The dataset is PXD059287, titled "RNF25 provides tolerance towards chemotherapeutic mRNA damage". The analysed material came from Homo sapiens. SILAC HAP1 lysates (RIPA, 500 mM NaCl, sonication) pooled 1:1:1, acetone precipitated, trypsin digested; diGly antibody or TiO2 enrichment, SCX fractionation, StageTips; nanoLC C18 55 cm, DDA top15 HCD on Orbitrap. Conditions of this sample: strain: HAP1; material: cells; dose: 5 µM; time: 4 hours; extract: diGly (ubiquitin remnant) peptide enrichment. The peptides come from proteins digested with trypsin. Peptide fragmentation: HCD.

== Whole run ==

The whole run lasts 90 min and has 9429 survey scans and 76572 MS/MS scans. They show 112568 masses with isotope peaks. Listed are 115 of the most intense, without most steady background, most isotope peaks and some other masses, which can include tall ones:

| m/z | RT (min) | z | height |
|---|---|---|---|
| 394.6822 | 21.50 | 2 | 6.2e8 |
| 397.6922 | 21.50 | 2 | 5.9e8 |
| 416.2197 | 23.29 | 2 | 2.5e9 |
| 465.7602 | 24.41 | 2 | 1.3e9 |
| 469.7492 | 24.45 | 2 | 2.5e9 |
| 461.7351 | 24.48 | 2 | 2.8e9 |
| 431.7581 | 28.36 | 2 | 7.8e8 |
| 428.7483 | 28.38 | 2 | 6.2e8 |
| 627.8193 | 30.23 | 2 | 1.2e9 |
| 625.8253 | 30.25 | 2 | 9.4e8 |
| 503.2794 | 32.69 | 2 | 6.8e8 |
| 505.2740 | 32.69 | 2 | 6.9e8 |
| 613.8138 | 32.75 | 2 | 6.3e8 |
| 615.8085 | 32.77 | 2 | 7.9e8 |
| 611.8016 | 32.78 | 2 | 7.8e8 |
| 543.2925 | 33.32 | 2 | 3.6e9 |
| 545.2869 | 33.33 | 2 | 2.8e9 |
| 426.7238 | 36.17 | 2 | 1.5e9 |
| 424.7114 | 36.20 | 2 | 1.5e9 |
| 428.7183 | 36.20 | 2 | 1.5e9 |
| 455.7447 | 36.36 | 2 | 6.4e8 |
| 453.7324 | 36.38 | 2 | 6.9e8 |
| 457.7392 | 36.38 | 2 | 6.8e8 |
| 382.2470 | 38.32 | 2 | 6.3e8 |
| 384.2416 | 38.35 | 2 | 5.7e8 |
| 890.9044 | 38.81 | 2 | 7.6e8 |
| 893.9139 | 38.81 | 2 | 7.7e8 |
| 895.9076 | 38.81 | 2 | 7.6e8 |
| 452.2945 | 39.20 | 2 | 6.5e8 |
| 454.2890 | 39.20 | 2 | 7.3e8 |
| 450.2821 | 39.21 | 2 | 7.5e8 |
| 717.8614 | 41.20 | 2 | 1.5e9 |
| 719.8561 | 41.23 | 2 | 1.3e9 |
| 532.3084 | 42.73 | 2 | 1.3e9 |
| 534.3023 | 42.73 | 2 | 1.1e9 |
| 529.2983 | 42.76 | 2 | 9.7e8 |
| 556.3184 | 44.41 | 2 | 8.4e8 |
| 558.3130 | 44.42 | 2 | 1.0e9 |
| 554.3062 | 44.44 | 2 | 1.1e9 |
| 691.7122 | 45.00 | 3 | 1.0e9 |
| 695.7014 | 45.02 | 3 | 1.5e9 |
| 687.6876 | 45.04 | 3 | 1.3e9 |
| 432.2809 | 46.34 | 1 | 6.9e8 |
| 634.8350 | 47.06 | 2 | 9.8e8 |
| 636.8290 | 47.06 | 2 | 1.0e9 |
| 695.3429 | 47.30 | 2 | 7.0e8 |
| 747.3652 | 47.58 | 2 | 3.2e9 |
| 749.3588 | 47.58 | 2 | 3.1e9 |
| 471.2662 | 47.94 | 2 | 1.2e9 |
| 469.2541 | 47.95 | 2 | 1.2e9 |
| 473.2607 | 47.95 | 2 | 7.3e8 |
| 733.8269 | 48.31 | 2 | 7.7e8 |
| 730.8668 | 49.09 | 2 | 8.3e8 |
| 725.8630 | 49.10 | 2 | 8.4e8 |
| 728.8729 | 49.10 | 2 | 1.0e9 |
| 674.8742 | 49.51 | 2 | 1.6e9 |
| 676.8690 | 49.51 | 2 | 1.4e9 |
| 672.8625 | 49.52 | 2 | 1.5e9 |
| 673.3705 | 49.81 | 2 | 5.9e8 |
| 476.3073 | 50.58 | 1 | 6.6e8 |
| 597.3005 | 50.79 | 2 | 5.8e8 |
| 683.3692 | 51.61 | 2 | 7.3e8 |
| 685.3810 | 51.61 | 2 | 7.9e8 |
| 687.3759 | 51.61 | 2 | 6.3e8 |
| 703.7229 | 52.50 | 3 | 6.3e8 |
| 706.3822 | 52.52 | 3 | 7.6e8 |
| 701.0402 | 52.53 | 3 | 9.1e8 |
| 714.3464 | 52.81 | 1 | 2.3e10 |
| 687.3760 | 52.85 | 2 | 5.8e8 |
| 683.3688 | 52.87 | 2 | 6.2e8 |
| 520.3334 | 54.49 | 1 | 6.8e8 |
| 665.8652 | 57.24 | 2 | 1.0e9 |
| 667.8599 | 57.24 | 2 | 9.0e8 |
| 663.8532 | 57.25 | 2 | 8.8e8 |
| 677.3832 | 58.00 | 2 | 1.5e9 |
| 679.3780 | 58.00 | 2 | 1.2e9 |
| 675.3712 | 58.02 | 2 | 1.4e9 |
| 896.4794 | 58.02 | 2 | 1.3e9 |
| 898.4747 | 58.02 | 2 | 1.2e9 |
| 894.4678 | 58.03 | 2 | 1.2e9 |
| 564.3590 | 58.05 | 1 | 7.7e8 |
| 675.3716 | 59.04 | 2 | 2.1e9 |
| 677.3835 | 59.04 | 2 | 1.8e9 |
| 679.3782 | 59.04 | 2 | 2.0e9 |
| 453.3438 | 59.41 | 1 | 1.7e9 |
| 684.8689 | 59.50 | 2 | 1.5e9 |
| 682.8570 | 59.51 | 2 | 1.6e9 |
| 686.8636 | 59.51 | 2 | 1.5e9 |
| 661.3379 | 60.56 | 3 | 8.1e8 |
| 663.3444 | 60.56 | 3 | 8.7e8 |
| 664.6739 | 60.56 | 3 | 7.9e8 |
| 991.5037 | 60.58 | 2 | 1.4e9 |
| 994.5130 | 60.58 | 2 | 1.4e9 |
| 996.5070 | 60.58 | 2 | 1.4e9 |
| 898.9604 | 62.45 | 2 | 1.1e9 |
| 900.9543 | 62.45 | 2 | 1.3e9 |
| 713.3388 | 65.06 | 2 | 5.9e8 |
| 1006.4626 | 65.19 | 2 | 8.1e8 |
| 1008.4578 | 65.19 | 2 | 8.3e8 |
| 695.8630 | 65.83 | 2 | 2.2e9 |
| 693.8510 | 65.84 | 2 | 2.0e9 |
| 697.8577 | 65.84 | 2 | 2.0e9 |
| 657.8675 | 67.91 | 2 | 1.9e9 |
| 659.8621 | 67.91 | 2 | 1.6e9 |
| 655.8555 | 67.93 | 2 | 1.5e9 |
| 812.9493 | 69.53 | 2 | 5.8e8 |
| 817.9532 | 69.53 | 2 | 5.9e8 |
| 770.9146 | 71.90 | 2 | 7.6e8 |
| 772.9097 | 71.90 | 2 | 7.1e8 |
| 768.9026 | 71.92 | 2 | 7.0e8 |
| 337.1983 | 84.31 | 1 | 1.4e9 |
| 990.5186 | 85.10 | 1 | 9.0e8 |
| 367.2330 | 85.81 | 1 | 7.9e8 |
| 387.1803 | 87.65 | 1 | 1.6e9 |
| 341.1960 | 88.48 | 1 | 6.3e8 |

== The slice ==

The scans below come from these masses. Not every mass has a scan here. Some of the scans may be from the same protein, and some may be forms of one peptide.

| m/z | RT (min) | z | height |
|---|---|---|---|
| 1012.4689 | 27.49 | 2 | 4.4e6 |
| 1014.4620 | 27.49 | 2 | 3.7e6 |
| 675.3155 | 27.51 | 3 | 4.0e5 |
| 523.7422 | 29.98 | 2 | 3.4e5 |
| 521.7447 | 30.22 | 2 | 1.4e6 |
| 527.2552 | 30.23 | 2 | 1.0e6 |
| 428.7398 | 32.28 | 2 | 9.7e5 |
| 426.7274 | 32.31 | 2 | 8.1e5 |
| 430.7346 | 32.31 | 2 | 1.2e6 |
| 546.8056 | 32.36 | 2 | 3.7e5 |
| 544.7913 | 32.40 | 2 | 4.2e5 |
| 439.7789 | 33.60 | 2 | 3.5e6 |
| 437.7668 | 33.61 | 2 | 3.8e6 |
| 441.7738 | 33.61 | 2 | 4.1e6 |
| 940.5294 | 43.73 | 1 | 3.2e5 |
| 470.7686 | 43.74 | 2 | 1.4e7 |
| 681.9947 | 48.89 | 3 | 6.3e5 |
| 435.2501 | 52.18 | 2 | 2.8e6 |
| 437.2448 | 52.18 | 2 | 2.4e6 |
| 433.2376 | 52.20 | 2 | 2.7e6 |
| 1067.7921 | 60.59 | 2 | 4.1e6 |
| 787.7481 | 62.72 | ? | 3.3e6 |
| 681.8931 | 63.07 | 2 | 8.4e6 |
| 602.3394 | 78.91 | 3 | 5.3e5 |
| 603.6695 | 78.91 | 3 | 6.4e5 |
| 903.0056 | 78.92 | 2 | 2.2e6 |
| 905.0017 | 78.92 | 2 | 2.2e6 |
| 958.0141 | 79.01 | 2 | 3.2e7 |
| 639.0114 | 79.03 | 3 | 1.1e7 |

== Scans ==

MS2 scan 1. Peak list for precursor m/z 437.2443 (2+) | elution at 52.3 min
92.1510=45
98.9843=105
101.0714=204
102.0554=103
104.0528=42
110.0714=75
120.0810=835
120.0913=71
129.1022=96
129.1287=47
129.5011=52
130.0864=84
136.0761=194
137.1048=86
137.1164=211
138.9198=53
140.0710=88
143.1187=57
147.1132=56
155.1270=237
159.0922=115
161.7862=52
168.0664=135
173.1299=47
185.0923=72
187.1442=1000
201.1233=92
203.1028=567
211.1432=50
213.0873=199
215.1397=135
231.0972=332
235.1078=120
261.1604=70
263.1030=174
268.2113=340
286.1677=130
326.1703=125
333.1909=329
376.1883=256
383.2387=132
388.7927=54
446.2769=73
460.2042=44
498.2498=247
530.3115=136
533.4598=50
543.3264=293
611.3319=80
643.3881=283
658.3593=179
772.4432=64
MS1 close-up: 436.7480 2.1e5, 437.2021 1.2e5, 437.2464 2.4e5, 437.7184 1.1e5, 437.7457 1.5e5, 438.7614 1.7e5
Plausible peptides: {"TELFDLK(+8)": 0.99}
Fragment ions: imm(E) at 102.06; imm(F) at 120.08; y1-H2O at 137.12; y1 at 155.13; a2 at 203.10; b2-H2O at 213.09; b2 at 231.10; y2 at 268.21; b3-H2O at 326.17; int. LFD at 376.19; y3 at 383.24; y4 at 530.31; y5 at 643.39; y6 at 772.44

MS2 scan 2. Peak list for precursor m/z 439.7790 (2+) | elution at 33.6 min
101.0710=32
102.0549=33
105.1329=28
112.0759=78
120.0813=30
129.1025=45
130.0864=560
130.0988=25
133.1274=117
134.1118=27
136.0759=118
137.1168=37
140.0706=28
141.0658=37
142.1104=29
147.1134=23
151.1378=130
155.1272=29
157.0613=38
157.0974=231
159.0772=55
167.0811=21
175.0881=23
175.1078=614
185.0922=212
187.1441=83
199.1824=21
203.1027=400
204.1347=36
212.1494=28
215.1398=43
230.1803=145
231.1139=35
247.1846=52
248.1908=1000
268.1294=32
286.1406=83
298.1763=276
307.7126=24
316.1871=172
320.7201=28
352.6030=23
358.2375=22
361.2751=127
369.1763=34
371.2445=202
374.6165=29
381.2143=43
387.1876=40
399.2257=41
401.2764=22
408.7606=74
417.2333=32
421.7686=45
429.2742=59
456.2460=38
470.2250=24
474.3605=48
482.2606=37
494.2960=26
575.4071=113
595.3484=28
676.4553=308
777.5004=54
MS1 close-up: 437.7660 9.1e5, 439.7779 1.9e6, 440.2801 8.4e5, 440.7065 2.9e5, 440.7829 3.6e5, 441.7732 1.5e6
Plausible peptides: {"TTTTIIPK(+4)": 0.99}
Fragment ions: y1-H2O at 133.13; y1-NH3 at 134.11; y1 at 151.14; a2 at 175.11; b2-H2O at 185.09; int. TI-CO at 187.14; b2 at 203.10; int. TI at 215.14; y2-H2O at 230.18; y2 at 248.19; b3-H2O at 286.14; int. TTI-H2O at 298.18; int. TTI at 316.19; y3 at 361.28; b4-H2O at 387.19; int. TTTI at 417.23; int. TTII at 429.27; y4 at 474.36; y5 at 575.41; y6 at 676.46; y7 at 777.50

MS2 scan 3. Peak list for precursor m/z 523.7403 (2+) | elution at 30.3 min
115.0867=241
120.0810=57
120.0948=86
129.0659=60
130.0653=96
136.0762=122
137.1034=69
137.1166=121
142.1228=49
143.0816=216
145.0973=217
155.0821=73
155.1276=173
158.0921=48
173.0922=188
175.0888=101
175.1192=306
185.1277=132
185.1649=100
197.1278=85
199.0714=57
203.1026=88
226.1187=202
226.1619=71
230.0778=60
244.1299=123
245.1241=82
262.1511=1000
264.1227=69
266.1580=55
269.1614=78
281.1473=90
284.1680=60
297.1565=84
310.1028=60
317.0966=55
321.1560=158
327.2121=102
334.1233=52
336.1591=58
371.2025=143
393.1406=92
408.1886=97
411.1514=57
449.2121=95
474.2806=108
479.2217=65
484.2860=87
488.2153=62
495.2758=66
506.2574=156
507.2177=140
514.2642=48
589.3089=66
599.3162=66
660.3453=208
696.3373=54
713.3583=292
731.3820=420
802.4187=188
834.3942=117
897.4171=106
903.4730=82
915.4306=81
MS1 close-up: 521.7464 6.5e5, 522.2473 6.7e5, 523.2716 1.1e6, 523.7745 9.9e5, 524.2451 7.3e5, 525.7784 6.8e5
Plausible peptides: {"M(ox)WNDLSEK(+8)": 0.85, "none of these": 0.15}
Fragment ions: y1-H2O at 137.12; y1 at 155.13; y2-H2O at 266.16; y2 at 284.17; b2 at 334.12; y3 at 371.20; y4 at 484.29; y5 at 599.32; y6-NH3 at 696.34; y6 at 713.36

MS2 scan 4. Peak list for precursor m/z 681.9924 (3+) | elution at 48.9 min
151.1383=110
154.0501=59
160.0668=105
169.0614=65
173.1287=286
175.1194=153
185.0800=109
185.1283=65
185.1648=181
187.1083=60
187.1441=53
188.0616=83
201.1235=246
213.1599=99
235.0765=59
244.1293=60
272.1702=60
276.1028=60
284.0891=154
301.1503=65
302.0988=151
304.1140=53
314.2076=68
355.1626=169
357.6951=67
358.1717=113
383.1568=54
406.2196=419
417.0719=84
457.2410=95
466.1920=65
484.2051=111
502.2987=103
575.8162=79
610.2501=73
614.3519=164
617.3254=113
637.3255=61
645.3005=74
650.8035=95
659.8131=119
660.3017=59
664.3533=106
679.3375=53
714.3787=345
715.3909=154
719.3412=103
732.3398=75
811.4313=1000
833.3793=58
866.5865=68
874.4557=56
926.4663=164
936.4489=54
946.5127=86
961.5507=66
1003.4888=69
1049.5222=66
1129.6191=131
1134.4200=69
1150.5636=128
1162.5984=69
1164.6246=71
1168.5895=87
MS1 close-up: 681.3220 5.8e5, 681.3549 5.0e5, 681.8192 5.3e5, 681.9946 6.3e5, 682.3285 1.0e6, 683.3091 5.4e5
Plausible peptides: {"EGDVTSGMVK(gg)DPPDVLDR": 0.90}
Fragment ions: b2-H2O at 169.06; int. VT-CO at 173.13; y1 at 175.12; int. VL-CO at 185.16; int. VT at 201.12; int. VL at 213.16; int. SGM at 276.10; b3-H2O at 284.09; b3 at 302.10; y6++ at 357.70; int. K(gg)D at 358.17; b4-H2O at 383.16; y7++ at 406.22; int. VK(gg)D at 457.24; b5-H2O at 484.21; y4 at 502.30; y5 at 617.33; y6 at 714.38; y7 at 811.43; y8 at 926.47; y9 at 1168.59

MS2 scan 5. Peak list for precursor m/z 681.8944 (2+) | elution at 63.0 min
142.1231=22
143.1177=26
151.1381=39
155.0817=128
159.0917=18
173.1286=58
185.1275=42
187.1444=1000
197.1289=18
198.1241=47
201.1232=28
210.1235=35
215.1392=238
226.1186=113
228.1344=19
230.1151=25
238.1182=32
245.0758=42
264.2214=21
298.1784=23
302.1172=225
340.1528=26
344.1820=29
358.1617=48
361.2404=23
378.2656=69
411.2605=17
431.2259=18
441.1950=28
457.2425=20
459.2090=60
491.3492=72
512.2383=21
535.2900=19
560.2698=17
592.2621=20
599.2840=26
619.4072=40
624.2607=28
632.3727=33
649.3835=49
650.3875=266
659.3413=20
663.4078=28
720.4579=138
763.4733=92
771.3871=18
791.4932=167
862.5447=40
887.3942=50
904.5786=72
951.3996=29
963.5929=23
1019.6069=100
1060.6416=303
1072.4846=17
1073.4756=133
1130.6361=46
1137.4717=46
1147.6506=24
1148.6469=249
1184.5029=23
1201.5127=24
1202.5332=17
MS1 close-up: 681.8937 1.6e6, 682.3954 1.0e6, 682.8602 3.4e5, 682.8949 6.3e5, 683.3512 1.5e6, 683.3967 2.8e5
Plausible peptides: {"TIEDLATQLNLK(+4)": 0.99}
Fragment ions: y1 at 151.14; int. LA at 185.13; a2 at 187.14; b2-H2O at 197.13; b2 at 215.14; int. LN at 228.13; int. TQ at 230.12; int. ED at 245.08; y2 at 264.22; int. IED-H2O at 340.15; b3 at 344.18; int. IED at 358.16; y3-NH3 at 361.24; y3 at 378.27; b4-H2O at 441.20; int. TQLN at 457.24; b4 at 459.21; y4 at 491.35; y5 at 619.41; y6 at 720.46; y7 at 791.49; y8 at 904.58; y9 at 1019.61; y10-H2O at 1130.64; y10 at 1148.65

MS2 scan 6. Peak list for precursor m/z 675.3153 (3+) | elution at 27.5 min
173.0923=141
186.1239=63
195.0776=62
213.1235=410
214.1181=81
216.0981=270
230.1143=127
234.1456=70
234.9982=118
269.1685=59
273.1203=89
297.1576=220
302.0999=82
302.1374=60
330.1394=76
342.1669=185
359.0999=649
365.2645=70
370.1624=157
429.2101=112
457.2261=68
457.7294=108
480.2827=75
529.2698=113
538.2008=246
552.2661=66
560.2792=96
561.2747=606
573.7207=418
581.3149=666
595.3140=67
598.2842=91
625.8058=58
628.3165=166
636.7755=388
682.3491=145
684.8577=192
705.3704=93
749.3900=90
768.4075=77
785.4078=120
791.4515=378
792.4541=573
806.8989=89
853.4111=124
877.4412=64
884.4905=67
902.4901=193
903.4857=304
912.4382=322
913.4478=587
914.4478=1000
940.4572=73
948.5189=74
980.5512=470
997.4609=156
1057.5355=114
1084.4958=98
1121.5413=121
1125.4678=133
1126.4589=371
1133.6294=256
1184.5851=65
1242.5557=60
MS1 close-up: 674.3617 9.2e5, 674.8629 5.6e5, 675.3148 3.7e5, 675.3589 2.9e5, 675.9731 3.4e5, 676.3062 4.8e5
Plausible peptides: {"TAEPAQPSSASGSGNSDDAIR(+6)": 0.90}
Fragment ions: b2 at 173.09; b3 at 302.14; y3 at 365.26; y4 at 480.28; y5 at 595.31; b6 at 598.28; y6 at 682.35; y8 at 853.41; y9 at 940.46; y10 at 997.46; b12 at 1084.50; y13 at 1242.56

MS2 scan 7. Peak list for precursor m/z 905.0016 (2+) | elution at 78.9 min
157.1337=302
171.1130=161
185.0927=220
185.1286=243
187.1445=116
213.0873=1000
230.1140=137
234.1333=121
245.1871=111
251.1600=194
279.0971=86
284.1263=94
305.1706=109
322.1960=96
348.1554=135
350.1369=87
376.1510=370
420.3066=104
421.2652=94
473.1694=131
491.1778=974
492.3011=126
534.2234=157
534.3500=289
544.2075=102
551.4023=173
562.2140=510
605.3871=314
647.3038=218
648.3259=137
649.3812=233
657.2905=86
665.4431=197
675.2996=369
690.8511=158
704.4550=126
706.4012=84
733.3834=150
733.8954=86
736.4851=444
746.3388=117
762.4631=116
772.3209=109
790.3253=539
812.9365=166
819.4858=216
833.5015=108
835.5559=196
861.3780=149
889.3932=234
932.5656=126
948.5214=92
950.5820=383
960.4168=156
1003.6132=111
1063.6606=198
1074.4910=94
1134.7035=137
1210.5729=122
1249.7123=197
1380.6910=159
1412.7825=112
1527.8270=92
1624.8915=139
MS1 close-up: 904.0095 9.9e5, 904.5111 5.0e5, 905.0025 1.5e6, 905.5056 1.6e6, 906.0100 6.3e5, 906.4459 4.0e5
Plausible peptides: {"LAPDYDALDVANK(+8)IGII": 0.99}
Fragment ions: a2 at 157.13; b2 at 185.13; y2 at 245.19; int. APD at 284.13; int. ANK(+8) at 322.20; int. YDA at 350.14; int. PDY at 376.15; int. K(+8)IGI at 420.31; int. VANK(+8) at 421.27; int. PDYD at 491.18; y5 at 551.40; int. PDYDA at 562.21; a6 at 647.30; b6-H2O at 657.29; y6 at 665.44; b6 at 675.30; y7 at 736.49; b7 at 746.34; y15++ at 812.94; y8 at 835.56; y9-H2O at 932.57; y9 at 950.58; y10 at 1063.66; y11 at 1134.70; y12 at 1249.71; y13 at 1412.78; y14 at 1527.83; y15 at 1624.89

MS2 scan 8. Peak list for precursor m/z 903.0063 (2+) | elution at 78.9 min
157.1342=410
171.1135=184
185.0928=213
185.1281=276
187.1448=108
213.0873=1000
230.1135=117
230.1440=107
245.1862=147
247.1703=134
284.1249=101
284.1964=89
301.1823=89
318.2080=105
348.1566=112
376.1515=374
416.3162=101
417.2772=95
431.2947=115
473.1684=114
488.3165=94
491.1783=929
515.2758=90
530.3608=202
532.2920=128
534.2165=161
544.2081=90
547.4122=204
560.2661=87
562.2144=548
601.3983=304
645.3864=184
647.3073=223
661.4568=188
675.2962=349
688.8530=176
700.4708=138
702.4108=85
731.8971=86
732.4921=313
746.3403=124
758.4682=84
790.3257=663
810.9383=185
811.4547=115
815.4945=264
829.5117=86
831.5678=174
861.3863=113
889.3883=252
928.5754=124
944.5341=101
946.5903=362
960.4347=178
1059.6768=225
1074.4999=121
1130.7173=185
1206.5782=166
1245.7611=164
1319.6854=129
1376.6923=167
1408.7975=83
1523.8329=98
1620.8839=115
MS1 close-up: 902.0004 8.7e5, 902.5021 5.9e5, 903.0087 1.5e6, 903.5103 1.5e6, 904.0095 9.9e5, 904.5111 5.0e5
Against scan 7, this peptide measures about 3.99 Da lighter. The peaks in common include scan 7's b2, b6, b7 and y2. Shifted by that mass: scan 7's y5 to 547.41, y6 to 661.46, y7 to 732.49, y8 to 831.57, y9 to 946.59.
Plausible peptides: {"LAPDYDALDVANK(+4)IGII": 0.99}
Fragment ions: a2 at 157.13; b2 at 185.13; y2 at 245.19; int. APD at 284.12; y3-H2O at 284.20; int. ANK(+4) at 318.21; int. PDY at 376.15; int. K(+4)IGI at 416.32; int. VANK(+4) at 417.28; int. ANK(+4)I at 431.29; int. PDYD at 491.18; y5 at 547.41; b5 at 560.27; int. PDYDA at 562.21; a6 at 647.31; y6 at 661.46; b6 at 675.30; y7 at 732.49; b7 at 746.34; y15++ at 810.94; y8 at 831.57; y9-H2O at 928.58; y9 at 946.59; y10 at 1059.68; y11 at 1130.72; y13 at 1408.80; y14 at 1523.83; y15 at 1620.88

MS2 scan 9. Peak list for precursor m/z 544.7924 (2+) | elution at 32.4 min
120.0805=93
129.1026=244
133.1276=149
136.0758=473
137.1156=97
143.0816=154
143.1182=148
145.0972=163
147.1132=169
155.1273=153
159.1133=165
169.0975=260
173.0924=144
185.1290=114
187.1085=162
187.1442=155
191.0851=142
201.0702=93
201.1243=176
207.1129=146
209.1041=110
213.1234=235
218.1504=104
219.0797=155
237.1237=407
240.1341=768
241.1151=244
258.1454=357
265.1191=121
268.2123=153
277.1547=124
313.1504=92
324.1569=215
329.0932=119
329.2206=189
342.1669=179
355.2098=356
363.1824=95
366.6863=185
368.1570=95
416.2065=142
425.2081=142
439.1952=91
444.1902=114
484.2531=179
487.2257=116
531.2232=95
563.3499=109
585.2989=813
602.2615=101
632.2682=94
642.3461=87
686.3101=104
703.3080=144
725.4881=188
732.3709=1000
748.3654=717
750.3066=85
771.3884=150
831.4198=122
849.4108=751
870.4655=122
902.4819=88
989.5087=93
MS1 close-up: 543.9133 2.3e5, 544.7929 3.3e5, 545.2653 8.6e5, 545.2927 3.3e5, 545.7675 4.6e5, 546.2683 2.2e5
Plausible peptides: {"VSAVPTNMAAK": 0.99}
Fragment ions: y1-H2O at 129.10; y1 at 147.11; a2 at 159.11; b2-H2O at 169.10; b2 at 187.11; y2-NH3 at 201.12; y2 at 218.15; b3-H2O at 240.13; b3 at 258.15; int. PTN at 313.15; y7++ at 366.69; int. PTNM at 444.19; y7 at 732.37; y9 at 902.48; y10 at 989.51

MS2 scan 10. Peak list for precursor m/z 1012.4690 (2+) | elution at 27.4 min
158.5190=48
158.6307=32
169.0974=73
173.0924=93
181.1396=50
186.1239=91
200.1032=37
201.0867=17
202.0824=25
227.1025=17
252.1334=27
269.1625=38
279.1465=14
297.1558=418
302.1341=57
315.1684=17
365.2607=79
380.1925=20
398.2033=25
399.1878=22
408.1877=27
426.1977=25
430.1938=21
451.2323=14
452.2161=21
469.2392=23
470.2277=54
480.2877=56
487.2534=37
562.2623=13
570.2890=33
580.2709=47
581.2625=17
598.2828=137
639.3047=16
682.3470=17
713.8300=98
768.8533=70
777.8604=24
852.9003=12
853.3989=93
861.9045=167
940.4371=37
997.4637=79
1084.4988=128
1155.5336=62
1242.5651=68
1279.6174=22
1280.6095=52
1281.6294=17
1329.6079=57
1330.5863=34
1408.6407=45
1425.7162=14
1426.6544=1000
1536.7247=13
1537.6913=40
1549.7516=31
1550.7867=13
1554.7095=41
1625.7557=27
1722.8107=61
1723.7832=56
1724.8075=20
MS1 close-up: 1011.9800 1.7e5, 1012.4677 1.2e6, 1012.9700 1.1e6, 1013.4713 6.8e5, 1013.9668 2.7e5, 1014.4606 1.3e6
Same neutral mass as scan 6, in a different charge state and at about the same time. The peaks in common include that scan's b3, b6, b12, y3, y4, y6, y10 and y13.
Plausible peptides: {"TAEPAQPSSASGSGNSDDAIR(+6)": 0.99}
Fragment ions: int. PA at 169.10; b2 at 173.09; y1 at 181.14; int. AQ at 200.10; int. AE at 201.09; int. NS at 202.08; int. EP at 227.10; int. PAQ at 297.16; b3 at 302.13; y3 at 365.26; b4 at 399.19; int. EPAQ at 426.20; int. PSSAS at 430.19; b5-H2O at 452.22; b5 at 470.23; y4 at 480.29; a6 at 570.29; b6-H2O at 580.27; b6-NH3 at 581.26; b6 at 598.28; y6 at 682.35; y15++ at 713.83; y16-H2O++ at 768.85; y16++ at 777.86; y18-H2O++ at 852.90; y18++ at 861.90; b10 at 940.44; y10 at 997.46; b12 at 1084.50; y12 at 1155.53; y13 at 1242.57; y14 at 1329.61; y15-H2O at 1408.64; y15 at 1426.65; y16-NH3 at 1537.69; y16 at 1554.71; y17 at 1625.76; y18 at 1722.81

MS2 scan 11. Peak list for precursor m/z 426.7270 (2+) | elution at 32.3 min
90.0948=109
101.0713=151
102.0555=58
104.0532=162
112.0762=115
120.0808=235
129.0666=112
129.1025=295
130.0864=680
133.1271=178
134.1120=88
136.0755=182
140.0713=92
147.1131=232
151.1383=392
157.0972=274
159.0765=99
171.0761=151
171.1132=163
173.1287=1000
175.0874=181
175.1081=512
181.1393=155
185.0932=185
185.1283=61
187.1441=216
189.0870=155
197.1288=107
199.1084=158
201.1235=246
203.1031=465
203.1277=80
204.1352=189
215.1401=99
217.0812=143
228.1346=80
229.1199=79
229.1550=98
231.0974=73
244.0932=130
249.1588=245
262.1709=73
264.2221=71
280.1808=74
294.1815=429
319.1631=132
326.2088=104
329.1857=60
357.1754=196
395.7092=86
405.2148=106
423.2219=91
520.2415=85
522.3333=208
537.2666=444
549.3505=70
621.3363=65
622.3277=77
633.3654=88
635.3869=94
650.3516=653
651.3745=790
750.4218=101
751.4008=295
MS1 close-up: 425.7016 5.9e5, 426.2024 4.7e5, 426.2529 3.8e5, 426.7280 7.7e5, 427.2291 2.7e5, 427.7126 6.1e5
Plausible peptides: {"TTLNEFK": 0.99}
Fragment ions: imm(E) at 102.06; imm(F) at 120.08; y1-H2O at 129.10; y1-NH3 at 130.09; y1 at 147.11; a2 at 175.11; b2-H2O at 185.09; b2 at 203.10; y2 at 294.18; int. LNE at 357.18; y3-H2O at 405.21; y3 at 423.22; y4-NH3 at 520.24; y4 at 537.27; y5 at 650.35; y6 at 751.40

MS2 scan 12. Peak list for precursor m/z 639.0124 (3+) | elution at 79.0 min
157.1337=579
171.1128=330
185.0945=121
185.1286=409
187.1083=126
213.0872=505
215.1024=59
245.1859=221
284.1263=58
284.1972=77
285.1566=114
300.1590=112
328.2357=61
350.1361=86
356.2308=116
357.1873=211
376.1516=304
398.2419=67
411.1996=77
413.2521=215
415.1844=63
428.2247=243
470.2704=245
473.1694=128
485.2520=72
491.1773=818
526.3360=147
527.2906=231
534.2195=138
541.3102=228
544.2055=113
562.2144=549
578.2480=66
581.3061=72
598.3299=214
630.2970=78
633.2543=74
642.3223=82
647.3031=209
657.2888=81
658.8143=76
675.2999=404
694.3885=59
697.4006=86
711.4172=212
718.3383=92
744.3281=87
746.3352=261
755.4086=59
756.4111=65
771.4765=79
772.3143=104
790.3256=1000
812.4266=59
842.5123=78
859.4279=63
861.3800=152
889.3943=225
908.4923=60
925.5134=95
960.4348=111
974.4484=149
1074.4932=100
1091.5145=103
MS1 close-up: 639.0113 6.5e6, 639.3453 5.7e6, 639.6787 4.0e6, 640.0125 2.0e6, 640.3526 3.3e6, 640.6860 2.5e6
Relative to scan 7, the neutral mass is about 106.03 Da heavier. Shared peaks include that scan's b2, b6, b7 and y2. Moved by the same mass: scan 7's y6 to 771.48, y7 to 842.51.
Plausible peptides: {"LAPDYDALDVANK(gg)IGII": 0.99}
Fragment ions: a2 at 157.13; b2 at 185.13; y2 at 245.19; int. APD at 284.13; y3-H2O at 284.20; int. VAN at 285.16; int. YDA at 350.14; int. PDY at 376.15; int. K(gg)IG at 413.25; int. DALD at 415.18; int. ANK(gg) at 428.22; int. NK(gg)I at 470.27; int. PDYD at 491.18; int. K(gg)IGI at 526.34; int. VANK(gg) at 527.29; int. ANK(gg)I at 541.31; int. PDYDA at 562.21; a6 at 647.30; b6-H2O at 657.29; b6 at 675.30; a7 at 718.34; b7 at 746.34; y6 at 771.48; y7 at 842.51; b8 at 859.43; b9 at 974.45

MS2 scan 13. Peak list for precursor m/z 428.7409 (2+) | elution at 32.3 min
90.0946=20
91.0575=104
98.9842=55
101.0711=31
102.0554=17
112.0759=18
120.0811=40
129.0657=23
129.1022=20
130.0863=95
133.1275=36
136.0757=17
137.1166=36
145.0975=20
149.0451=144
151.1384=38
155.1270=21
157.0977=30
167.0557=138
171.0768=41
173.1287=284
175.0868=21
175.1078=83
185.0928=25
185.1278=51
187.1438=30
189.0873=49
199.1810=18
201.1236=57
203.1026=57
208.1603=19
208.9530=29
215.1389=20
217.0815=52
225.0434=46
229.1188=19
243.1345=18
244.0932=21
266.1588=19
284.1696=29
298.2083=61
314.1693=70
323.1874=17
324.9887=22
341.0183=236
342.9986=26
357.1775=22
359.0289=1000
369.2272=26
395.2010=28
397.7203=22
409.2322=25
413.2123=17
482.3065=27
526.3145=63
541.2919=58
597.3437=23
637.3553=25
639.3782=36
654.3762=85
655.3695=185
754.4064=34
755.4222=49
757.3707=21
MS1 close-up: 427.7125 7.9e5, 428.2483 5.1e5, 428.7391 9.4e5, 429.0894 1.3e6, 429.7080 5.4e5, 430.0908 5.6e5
Compared with scan 11, this peptide measures about 4.03 Da heavier. Shared peaks include that scan's b2. Shifted by that mass: that scan's y1 to 151.14, y2 to 298.21, y4 to 541.29, y5 to 654.38, y6 to 755.42.
Plausible peptides: {"TTLNEFK(+4)": 0.85, "none of these": 0.15}
Fragment ions: imm(E) at 102.06; imm(F) at 120.08; y1-H2O at 133.13; y1 at 151.14; a2 at 175.11; b2-H2O at 185.09; b2 at 203.10; y2 at 298.21; y4 at 541.29; y5-NH3 at 637.36; y5 at 654.38; y6 at 755.42

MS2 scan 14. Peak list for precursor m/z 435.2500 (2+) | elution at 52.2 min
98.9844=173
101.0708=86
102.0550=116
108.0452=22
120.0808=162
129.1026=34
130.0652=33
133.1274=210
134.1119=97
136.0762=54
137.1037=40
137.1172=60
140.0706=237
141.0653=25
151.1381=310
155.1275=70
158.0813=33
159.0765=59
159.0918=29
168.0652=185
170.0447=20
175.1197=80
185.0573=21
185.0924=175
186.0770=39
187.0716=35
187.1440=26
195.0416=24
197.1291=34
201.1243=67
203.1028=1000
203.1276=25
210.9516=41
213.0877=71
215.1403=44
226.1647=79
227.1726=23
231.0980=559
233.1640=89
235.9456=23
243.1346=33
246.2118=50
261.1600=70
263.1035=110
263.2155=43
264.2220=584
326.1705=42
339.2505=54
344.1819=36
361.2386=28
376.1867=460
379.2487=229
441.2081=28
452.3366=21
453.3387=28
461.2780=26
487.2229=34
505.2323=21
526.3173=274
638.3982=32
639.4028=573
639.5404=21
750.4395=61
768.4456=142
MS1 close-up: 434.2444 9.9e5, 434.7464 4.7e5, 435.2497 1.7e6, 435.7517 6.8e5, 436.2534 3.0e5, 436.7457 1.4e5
Against scan 1, this peptide measures about 3.99 Da lighter. Shared peaks include that scan's b2. Moved by the same mass: scan 1's y1 to 151.14, y2 to 264.22, y3 to 379.25, y4 to 526.32, y5 to 639.40.
Plausible peptides: {"TELFDLK(+4)": 0.99}
Fragment ions: imm(E) at 102.06; imm(F) at 120.08; y1-H2O at 133.13; y1-NH3 at 134.11; y1 at 151.14; a2 at 203.10; b2-H2O at 213.09; int. EL-CO at 215.14; b2 at 231.10; int. LF-CO at 233.16; int. EL at 243.13; y2-H2O at 246.21; int. LF at 261.16; int. FD at 263.10; y2 at 264.22; b3-H2O at 326.17; b3 at 344.18; y3-H2O at 361.24; int. LFD at 376.19; y3 at 379.25; int. ELFD at 505.23; y4 at 526.32; y5 at 639.40; y6-H2O at 750.44; y6 at 768.45

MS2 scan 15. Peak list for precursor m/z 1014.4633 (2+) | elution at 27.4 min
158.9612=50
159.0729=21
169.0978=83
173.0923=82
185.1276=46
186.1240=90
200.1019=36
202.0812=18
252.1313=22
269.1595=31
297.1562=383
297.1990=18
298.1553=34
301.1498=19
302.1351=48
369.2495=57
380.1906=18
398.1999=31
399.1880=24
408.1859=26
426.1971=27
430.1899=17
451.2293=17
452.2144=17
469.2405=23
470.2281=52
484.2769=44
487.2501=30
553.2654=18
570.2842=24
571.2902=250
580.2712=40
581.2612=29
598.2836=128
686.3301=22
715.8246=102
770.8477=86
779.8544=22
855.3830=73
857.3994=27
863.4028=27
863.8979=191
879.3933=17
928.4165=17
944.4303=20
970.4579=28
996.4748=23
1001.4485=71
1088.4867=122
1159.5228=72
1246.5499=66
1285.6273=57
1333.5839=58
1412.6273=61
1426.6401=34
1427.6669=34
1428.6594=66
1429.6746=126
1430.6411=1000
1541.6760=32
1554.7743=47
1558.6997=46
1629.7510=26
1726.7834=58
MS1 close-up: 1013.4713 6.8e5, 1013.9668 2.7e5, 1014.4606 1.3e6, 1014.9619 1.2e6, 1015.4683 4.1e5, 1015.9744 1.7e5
Relative to scan 6, the neutral mass is about 3.99 Da heavier. The peaks in common include scan 6's b2, b3 and b6. Moved by the same mass: that scan's y3 to 369.25, y4 to 484.28, y6 to 686.33, y8 to 857.40, y9 to 944.43.
Plausible peptides: {"TAEPAQPSSASGSGNSDDAIR(+10)": 0.99}
Fragment ions: int. PA at 169.10; b2 at 173.09; y1 at 185.13; int. AQ at 200.10; int. NS at 202.08; int. PAQ at 297.16; b3 at 302.14; y3 at 369.25; b4 at 399.19; int. EPAQ at 426.20; b5-H2O at 452.21; b5 at 470.23; y4 at 484.28; y12++ at 580.27; b6-NH3 at 581.26; b6 at 598.28; y6 at 686.33; y15++ at 715.82; y16-H2O++ at 770.85; y16++ at 779.85; y18-NH3++ at 855.38; y8 at 857.40; y18++ at 863.90; y19++ at 928.42; y9 at 944.43; y10 at 1001.45; y11 at 1088.49; y12 at 1159.52; y13 at 1246.55; y14 at 1333.58; y15-H2O at 1412.63; y15 at 1430.64; y16-NH3 at 1541.68; y16 at 1558.70; y17 at 1629.75; y18 at 1726.78

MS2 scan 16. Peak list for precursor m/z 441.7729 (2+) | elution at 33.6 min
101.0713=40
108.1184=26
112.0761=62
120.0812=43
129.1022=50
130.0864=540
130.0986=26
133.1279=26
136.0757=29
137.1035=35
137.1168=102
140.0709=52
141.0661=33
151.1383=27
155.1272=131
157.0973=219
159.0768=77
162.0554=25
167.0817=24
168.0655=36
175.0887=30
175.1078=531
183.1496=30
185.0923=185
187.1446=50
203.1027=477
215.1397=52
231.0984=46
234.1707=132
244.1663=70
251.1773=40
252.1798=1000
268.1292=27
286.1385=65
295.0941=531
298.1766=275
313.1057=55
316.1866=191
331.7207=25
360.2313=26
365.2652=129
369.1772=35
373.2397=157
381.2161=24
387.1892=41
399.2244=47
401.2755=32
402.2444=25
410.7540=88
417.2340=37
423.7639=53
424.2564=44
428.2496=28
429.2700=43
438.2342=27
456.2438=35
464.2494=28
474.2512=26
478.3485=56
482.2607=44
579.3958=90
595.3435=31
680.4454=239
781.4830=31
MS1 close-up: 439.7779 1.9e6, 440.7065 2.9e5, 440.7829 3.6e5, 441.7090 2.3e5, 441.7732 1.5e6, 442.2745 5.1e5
Relative to scan 2, this peptide measures about 3.99 Da heavier. Shared peaks include scan 2's b2. Shifted by that mass: scan 2's y1 to 155.13, y2 to 252.18, y3 to 365.27, y4 to 478.35, y5 to 579.40.
Plausible peptides: {"TTTTIIPK(+8)": 0.99}
Fragment ions: y1-H2O at 137.12; y1 at 155.13; a2 at 175.11; b2-H2O at 185.09; int. TI-CO at 187.14; b2 at 203.10; int. TI at 215.14; y2-H2O at 234.17; y2 at 252.18; b3-H2O at 286.14; int. TTI-H2O at 298.18; int. TTI at 316.19; y6-H2O++ at 331.72; y3 at 365.27; b4-H2O at 387.19; int. TTTI at 417.23; int. TTII at 429.27; y4 at 478.35; y5 at 579.40; y6 at 680.45

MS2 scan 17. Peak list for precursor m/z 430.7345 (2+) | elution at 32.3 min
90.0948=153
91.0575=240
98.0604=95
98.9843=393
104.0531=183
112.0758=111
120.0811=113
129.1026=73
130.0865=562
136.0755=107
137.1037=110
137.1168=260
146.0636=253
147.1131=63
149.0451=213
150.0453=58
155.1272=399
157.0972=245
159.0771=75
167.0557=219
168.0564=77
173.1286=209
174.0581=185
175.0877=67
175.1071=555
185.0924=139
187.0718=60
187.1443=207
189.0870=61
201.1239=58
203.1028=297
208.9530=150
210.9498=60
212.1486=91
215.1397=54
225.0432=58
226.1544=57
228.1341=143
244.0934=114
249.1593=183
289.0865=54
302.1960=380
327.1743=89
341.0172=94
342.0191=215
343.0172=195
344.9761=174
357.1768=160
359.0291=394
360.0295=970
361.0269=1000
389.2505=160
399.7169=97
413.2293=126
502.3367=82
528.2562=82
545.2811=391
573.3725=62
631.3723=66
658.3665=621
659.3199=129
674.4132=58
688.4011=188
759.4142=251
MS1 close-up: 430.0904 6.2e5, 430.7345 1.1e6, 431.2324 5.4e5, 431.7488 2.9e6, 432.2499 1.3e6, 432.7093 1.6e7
Relative to scan 11, this peptide measures about 8.02 Da heavier. Recurring here: scan 11's b2. Shifted by that mass: that scan's y1 to 155.13, y2 to 302.20, y4 to 545.28, y5 to 658.37, y6 to 759.41.
Plausible peptides: {"TTLNEFK(+8)": 0.99}
Fragment ions: imm(F) at 120.08; y1-H2O at 137.12; y1 at 155.13; a2 at 175.11; b2-H2O at 185.09; b2 at 203.10; y2 at 302.20; int. LNE at 357.18; y3-H2O at 413.23; y4-NH3 at 528.26; y4 at 545.28; y5 at 658.37; y6 at 759.41

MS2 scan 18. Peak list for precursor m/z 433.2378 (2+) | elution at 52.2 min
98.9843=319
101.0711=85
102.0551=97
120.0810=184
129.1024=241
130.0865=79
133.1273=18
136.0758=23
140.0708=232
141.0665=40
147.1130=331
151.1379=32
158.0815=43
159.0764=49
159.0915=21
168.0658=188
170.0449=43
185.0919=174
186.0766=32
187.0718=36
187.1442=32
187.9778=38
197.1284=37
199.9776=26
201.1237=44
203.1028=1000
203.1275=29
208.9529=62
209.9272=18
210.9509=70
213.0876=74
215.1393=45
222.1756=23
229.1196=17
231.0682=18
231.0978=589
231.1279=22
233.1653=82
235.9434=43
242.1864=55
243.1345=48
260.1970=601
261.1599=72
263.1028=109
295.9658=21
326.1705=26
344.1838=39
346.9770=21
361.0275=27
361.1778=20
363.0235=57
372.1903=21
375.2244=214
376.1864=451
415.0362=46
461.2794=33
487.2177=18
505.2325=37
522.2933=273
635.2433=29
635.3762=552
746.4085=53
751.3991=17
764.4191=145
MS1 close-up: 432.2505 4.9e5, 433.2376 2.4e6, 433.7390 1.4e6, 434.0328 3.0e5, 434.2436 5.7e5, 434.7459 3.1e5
Relative to scan 14, the neutral mass is about 4.02 Da lighter. Recurring here: scan 14's b2 and b3. Moved by the same mass: that scan's y1 to 147.11, y2 to 260.20, y3 to 375.22, y4 to 522.29, y5 to 635.38.
Plausible peptides: {"TELFDLK": 0.99}
Fragment ions: imm(E) at 102.06; imm(F) at 120.08; y1-H2O at 129.10; y1-NH3 at 130.09; y1 at 147.11; int. DL-CO at 201.12; a2 at 203.10; b2-H2O at 213.09; int. EL-CO at 215.14; int. DL at 229.12; b2 at 231.10; int. LF-CO at 233.17; y2-H2O at 242.19; int. EL at 243.13; y2 at 260.20; int. LF at 261.16; int. FD at 263.10; b3-H2O at 326.17; b3 at 344.18; y3 at 375.22; int. LFD at 376.19; int. ELFD at 505.23; y4 at 522.29; y5 at 635.38; y6-H2O at 746.41; y6 at 764.42

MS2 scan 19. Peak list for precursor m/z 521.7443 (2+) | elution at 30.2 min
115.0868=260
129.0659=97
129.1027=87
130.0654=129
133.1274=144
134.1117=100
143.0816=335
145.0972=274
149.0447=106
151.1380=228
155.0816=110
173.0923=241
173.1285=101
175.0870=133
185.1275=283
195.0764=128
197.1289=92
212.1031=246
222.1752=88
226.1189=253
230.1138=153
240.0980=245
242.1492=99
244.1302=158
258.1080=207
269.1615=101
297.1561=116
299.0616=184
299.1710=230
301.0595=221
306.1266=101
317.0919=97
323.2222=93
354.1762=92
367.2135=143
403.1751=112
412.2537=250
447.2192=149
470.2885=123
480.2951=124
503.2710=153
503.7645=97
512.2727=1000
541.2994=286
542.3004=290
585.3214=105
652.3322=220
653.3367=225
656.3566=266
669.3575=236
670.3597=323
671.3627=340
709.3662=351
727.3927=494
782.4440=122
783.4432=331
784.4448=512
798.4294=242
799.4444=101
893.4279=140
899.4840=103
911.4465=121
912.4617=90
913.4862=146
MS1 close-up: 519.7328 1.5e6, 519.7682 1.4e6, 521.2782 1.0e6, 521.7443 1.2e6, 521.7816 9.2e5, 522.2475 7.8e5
Relative to scan 3, this peptide measures about 3.99 Da lighter. Shifted by that mass: that scan's y1 to 151.14, y3 to 367.21, y4 to 480.30, y6 to 709.37.
Plausible peptides: {"M(ox)WNDLSEK(+4)": 0.75, "none of these": 0.25}
Fragment ions: y1-H2O at 133.13; y1-NH3 at 134.11; y1 at 151.14; a2 at 306.13; y3 at 367.21; y4 at 480.30; y6 at 709.37

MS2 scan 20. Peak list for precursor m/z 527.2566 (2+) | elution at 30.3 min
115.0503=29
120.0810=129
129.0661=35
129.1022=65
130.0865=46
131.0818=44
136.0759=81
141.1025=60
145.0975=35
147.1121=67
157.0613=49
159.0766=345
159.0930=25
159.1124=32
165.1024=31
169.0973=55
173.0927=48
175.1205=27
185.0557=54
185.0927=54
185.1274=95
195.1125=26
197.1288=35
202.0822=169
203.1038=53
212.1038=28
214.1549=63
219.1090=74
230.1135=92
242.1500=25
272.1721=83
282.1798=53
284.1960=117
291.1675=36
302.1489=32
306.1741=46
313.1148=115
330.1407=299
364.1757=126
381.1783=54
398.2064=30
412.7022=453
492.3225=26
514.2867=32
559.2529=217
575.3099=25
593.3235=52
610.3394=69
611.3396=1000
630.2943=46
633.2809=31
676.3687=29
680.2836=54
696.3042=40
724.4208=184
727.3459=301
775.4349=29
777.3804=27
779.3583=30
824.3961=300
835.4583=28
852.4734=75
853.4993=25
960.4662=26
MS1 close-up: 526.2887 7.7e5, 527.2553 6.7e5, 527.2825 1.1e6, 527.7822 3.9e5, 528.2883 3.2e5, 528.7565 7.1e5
Plausible peptides: {"TGAPPAPSC[+125.0477]K": 0.90}
Fragment ions: y1-H2O at 129.10; y1-NH3 at 130.09; a2 at 131.08; y1 at 147.11; b2 at 159.08; b3-H2O at 212.10; b3 at 230.11; y6++ at 364.18; y7++ at 412.70; y4 at 559.25; y5 at 630.29; y6 at 727.35; y7 at 824.40

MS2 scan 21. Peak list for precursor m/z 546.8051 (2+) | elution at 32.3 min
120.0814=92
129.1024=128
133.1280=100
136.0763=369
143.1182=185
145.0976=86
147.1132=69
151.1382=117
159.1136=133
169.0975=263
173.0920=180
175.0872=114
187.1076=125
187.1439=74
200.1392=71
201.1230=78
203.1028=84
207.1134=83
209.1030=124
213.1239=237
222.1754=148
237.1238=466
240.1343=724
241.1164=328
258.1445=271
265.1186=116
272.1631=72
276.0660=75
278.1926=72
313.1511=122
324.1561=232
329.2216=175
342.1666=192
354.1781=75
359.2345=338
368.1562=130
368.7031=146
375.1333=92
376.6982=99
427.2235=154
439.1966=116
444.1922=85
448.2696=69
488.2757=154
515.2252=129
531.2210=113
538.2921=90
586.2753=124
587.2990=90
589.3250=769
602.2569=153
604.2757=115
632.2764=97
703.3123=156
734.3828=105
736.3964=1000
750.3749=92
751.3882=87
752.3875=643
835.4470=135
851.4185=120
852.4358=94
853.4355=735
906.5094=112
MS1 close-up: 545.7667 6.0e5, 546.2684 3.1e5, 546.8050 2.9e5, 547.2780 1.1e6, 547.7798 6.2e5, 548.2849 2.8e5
Relative to scan 9, this peptide measures about 4.03 Da heavier. Recurring here: that scan's b2 and b3. Moved by the same mass, divided by the ion's charge: scan 9's y1 to 151.14, y2 to 222.18, y7 to 736.40, y7++ to 368.70, y9 to 906.51.
Plausible peptides: {"VSAVPTNMAAK(+4)": 0.99}
Fragment ions: y1-H2O at 133.13; y1 at 151.14; a2 at 159.11; b2-H2O at 169.10; b2 at 187.11; y2 at 222.18; b3-H2O at 240.13; b3 at 258.14; int. PTN at 313.15; y7++ at 368.70; int. PTNM at 444.19; int. PTNMA at 515.23; y5 at 538.29; y7 at 736.40; b9-H2O at 853.44; y9 at 906.51

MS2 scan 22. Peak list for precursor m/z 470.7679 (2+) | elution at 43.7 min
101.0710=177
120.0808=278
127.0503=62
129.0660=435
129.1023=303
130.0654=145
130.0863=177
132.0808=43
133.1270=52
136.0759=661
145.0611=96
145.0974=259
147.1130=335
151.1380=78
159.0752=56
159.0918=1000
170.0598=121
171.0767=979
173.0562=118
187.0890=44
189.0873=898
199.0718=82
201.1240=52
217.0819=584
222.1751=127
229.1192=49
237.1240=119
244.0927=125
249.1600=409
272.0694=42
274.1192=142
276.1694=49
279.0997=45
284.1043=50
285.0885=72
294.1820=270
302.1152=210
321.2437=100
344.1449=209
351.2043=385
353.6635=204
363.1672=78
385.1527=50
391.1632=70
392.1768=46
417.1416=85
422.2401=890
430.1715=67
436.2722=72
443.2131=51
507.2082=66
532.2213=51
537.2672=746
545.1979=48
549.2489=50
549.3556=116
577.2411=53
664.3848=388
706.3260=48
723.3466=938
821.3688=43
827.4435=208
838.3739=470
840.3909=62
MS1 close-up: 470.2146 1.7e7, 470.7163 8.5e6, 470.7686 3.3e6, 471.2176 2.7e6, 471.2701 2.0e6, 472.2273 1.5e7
Plausible peptides: {"LYDIDVAK(+4)": 0.95}
Fragment ions: y1-H2O at 133.13; imm(Y) at 136.08; y1 at 151.14; y2 at 222.18; a2 at 249.16; y3 at 321.24; b3 at 392.18; y4 at 436.27; y5 at 549.36; y6 at 664.38; y7 at 827.44

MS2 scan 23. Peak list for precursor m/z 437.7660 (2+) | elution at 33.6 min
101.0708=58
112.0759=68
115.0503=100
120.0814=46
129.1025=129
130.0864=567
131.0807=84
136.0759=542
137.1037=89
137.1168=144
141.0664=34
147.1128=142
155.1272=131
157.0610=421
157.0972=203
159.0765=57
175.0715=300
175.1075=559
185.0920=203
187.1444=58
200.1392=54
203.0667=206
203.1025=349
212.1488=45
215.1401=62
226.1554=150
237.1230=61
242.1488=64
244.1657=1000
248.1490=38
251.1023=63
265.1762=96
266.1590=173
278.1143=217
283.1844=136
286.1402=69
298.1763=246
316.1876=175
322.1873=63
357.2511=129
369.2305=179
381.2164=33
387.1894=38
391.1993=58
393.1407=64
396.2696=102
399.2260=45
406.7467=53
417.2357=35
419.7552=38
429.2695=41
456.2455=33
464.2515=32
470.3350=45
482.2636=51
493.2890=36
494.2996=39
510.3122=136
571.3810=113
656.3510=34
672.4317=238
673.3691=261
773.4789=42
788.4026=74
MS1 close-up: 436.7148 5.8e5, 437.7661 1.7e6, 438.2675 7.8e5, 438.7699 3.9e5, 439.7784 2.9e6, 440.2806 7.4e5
Compared with scan 2, the neutral mass is about 4.03 Da lighter. Shared peaks include scan 2's b2. Moved by the same mass: scan 2's y1 to 147.11, y2 to 244.17, y3 to 357.25, y4 to 470.34, y5 to 571.38.
Plausible peptides: {"TTTTIIPK": 0.99}
Fragment ions: y1-H2O at 129.10; y1-NH3 at 130.09; y1 at 147.11; a2 at 175.11; b2-H2O at 185.09; b2 at 203.10; y2-H2O at 226.16; y2 at 244.17; b3-H2O at 286.14; int. TTI-H2O at 298.18; int. TTI at 316.19; y3 at 357.25; b4-H2O at 387.19; int. TTTI at 417.24; int. TTII at 429.27; y4 at 470.34; y5 at 571.38; y6 at 672.43; y7 at 773.48

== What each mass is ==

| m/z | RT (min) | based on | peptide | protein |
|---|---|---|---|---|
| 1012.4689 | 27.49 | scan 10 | TAEPAQPSSASGSGNSDDAIR(+6) | CUX1 |
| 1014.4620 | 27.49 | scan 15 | TAEPAQPSSASGSGNSDDAIR(+10) | CUX1 |
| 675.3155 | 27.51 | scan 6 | TAEPAQPSSASGSGNSDDAIR(+6) | CUX1 |
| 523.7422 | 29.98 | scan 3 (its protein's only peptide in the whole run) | M(ox)WNDLSEK(+8) | UBTF (rests on one peptide) |
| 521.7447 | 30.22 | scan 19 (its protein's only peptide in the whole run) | M(ox)WNDLSEK(+4) (uncertain) | UBTF, if the peptide is right (rests on one peptide) |
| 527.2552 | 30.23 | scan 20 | TGAPPAPSC[+125.0477]K | REXO1 |
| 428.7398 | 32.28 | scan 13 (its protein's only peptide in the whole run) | TTLNEFK(+4) | RIOK3 (rests on one peptide) |
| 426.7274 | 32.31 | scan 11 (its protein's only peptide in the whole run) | TTLNEFK | RIOK3 (rests on one peptide) |
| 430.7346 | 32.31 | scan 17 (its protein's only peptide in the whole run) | TTLNEFK(+8) | RIOK3 (rests on one peptide) |
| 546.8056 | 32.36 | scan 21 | VSAVPTNMAAK(+4) | ZFR |
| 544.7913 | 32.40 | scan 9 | VSAVPTNMAAK | ZFR |
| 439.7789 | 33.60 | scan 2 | TTTTIIPK(+4) | REXO1 |
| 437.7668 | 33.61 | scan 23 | TTTTIIPK | REXO1 |
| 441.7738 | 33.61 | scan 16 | TTTTIIPK(+8) | REXO1 |
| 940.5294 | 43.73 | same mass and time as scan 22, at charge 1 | LYDIDVAK(+4) | RPL23A |
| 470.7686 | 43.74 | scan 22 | LYDIDVAK(+4) | RPL23A |
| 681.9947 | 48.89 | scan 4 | EGDVTSGMVK(gg)DPPDVLDR | ZFR |
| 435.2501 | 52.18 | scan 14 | TELFDLK(+4) | CUX1 |
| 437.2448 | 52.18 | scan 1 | TELFDLK(+8) | CUX1 |
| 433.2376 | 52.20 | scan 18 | TELFDLK | CUX1 |
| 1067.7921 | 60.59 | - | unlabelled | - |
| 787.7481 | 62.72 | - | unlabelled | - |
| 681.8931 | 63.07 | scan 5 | TIEDLATQLNLK(+4) | CUX1 |
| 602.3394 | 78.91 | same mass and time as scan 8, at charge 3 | LAPDYDALDVANK(+4)IGII | RPL23A |
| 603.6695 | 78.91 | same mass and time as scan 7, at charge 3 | LAPDYDALDVANK(+8)IGII | RPL23A |
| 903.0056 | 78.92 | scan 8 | LAPDYDALDVANK(+4)IGII | RPL23A |
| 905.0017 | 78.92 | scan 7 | LAPDYDALDVANK(+8)IGII | RPL23A |
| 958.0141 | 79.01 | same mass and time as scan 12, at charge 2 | LAPDYDALDVANK(gg)IGII | RPL23A |
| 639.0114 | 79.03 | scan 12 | LAPDYDALDVANK(gg)IGII | RPL23A |

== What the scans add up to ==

- Scans 1, 5, 6, 10, 14, 15 and 18: 3 peptides of Homeobox protein cut-like 1 (CUX1, P39880). These scans cover residues 209-215, 687-707 and 1273-1284 of its 1505 residues.
- Scans 2, 16, 20 and 23: 2 peptides of RNA exonuclease 1 homolog (REXO1, Q8N1G1). These scans cover residues 381-390 and 782-789 of its 1221 residues.
- Scans 4, 9 and 21: 2 peptides of Zinc finger RNA-binding protein (ZFR, Q96KR1). These scans cover residues 485-495 and 879-896 of its 1074 residues.
- Scans 7, 8, 12 and 22: 2 peptides of Large ribosomal subunit protein uL23 (RPL23A, P62750). These scans cover residues 116-123 and 140-156 of its 156 residues.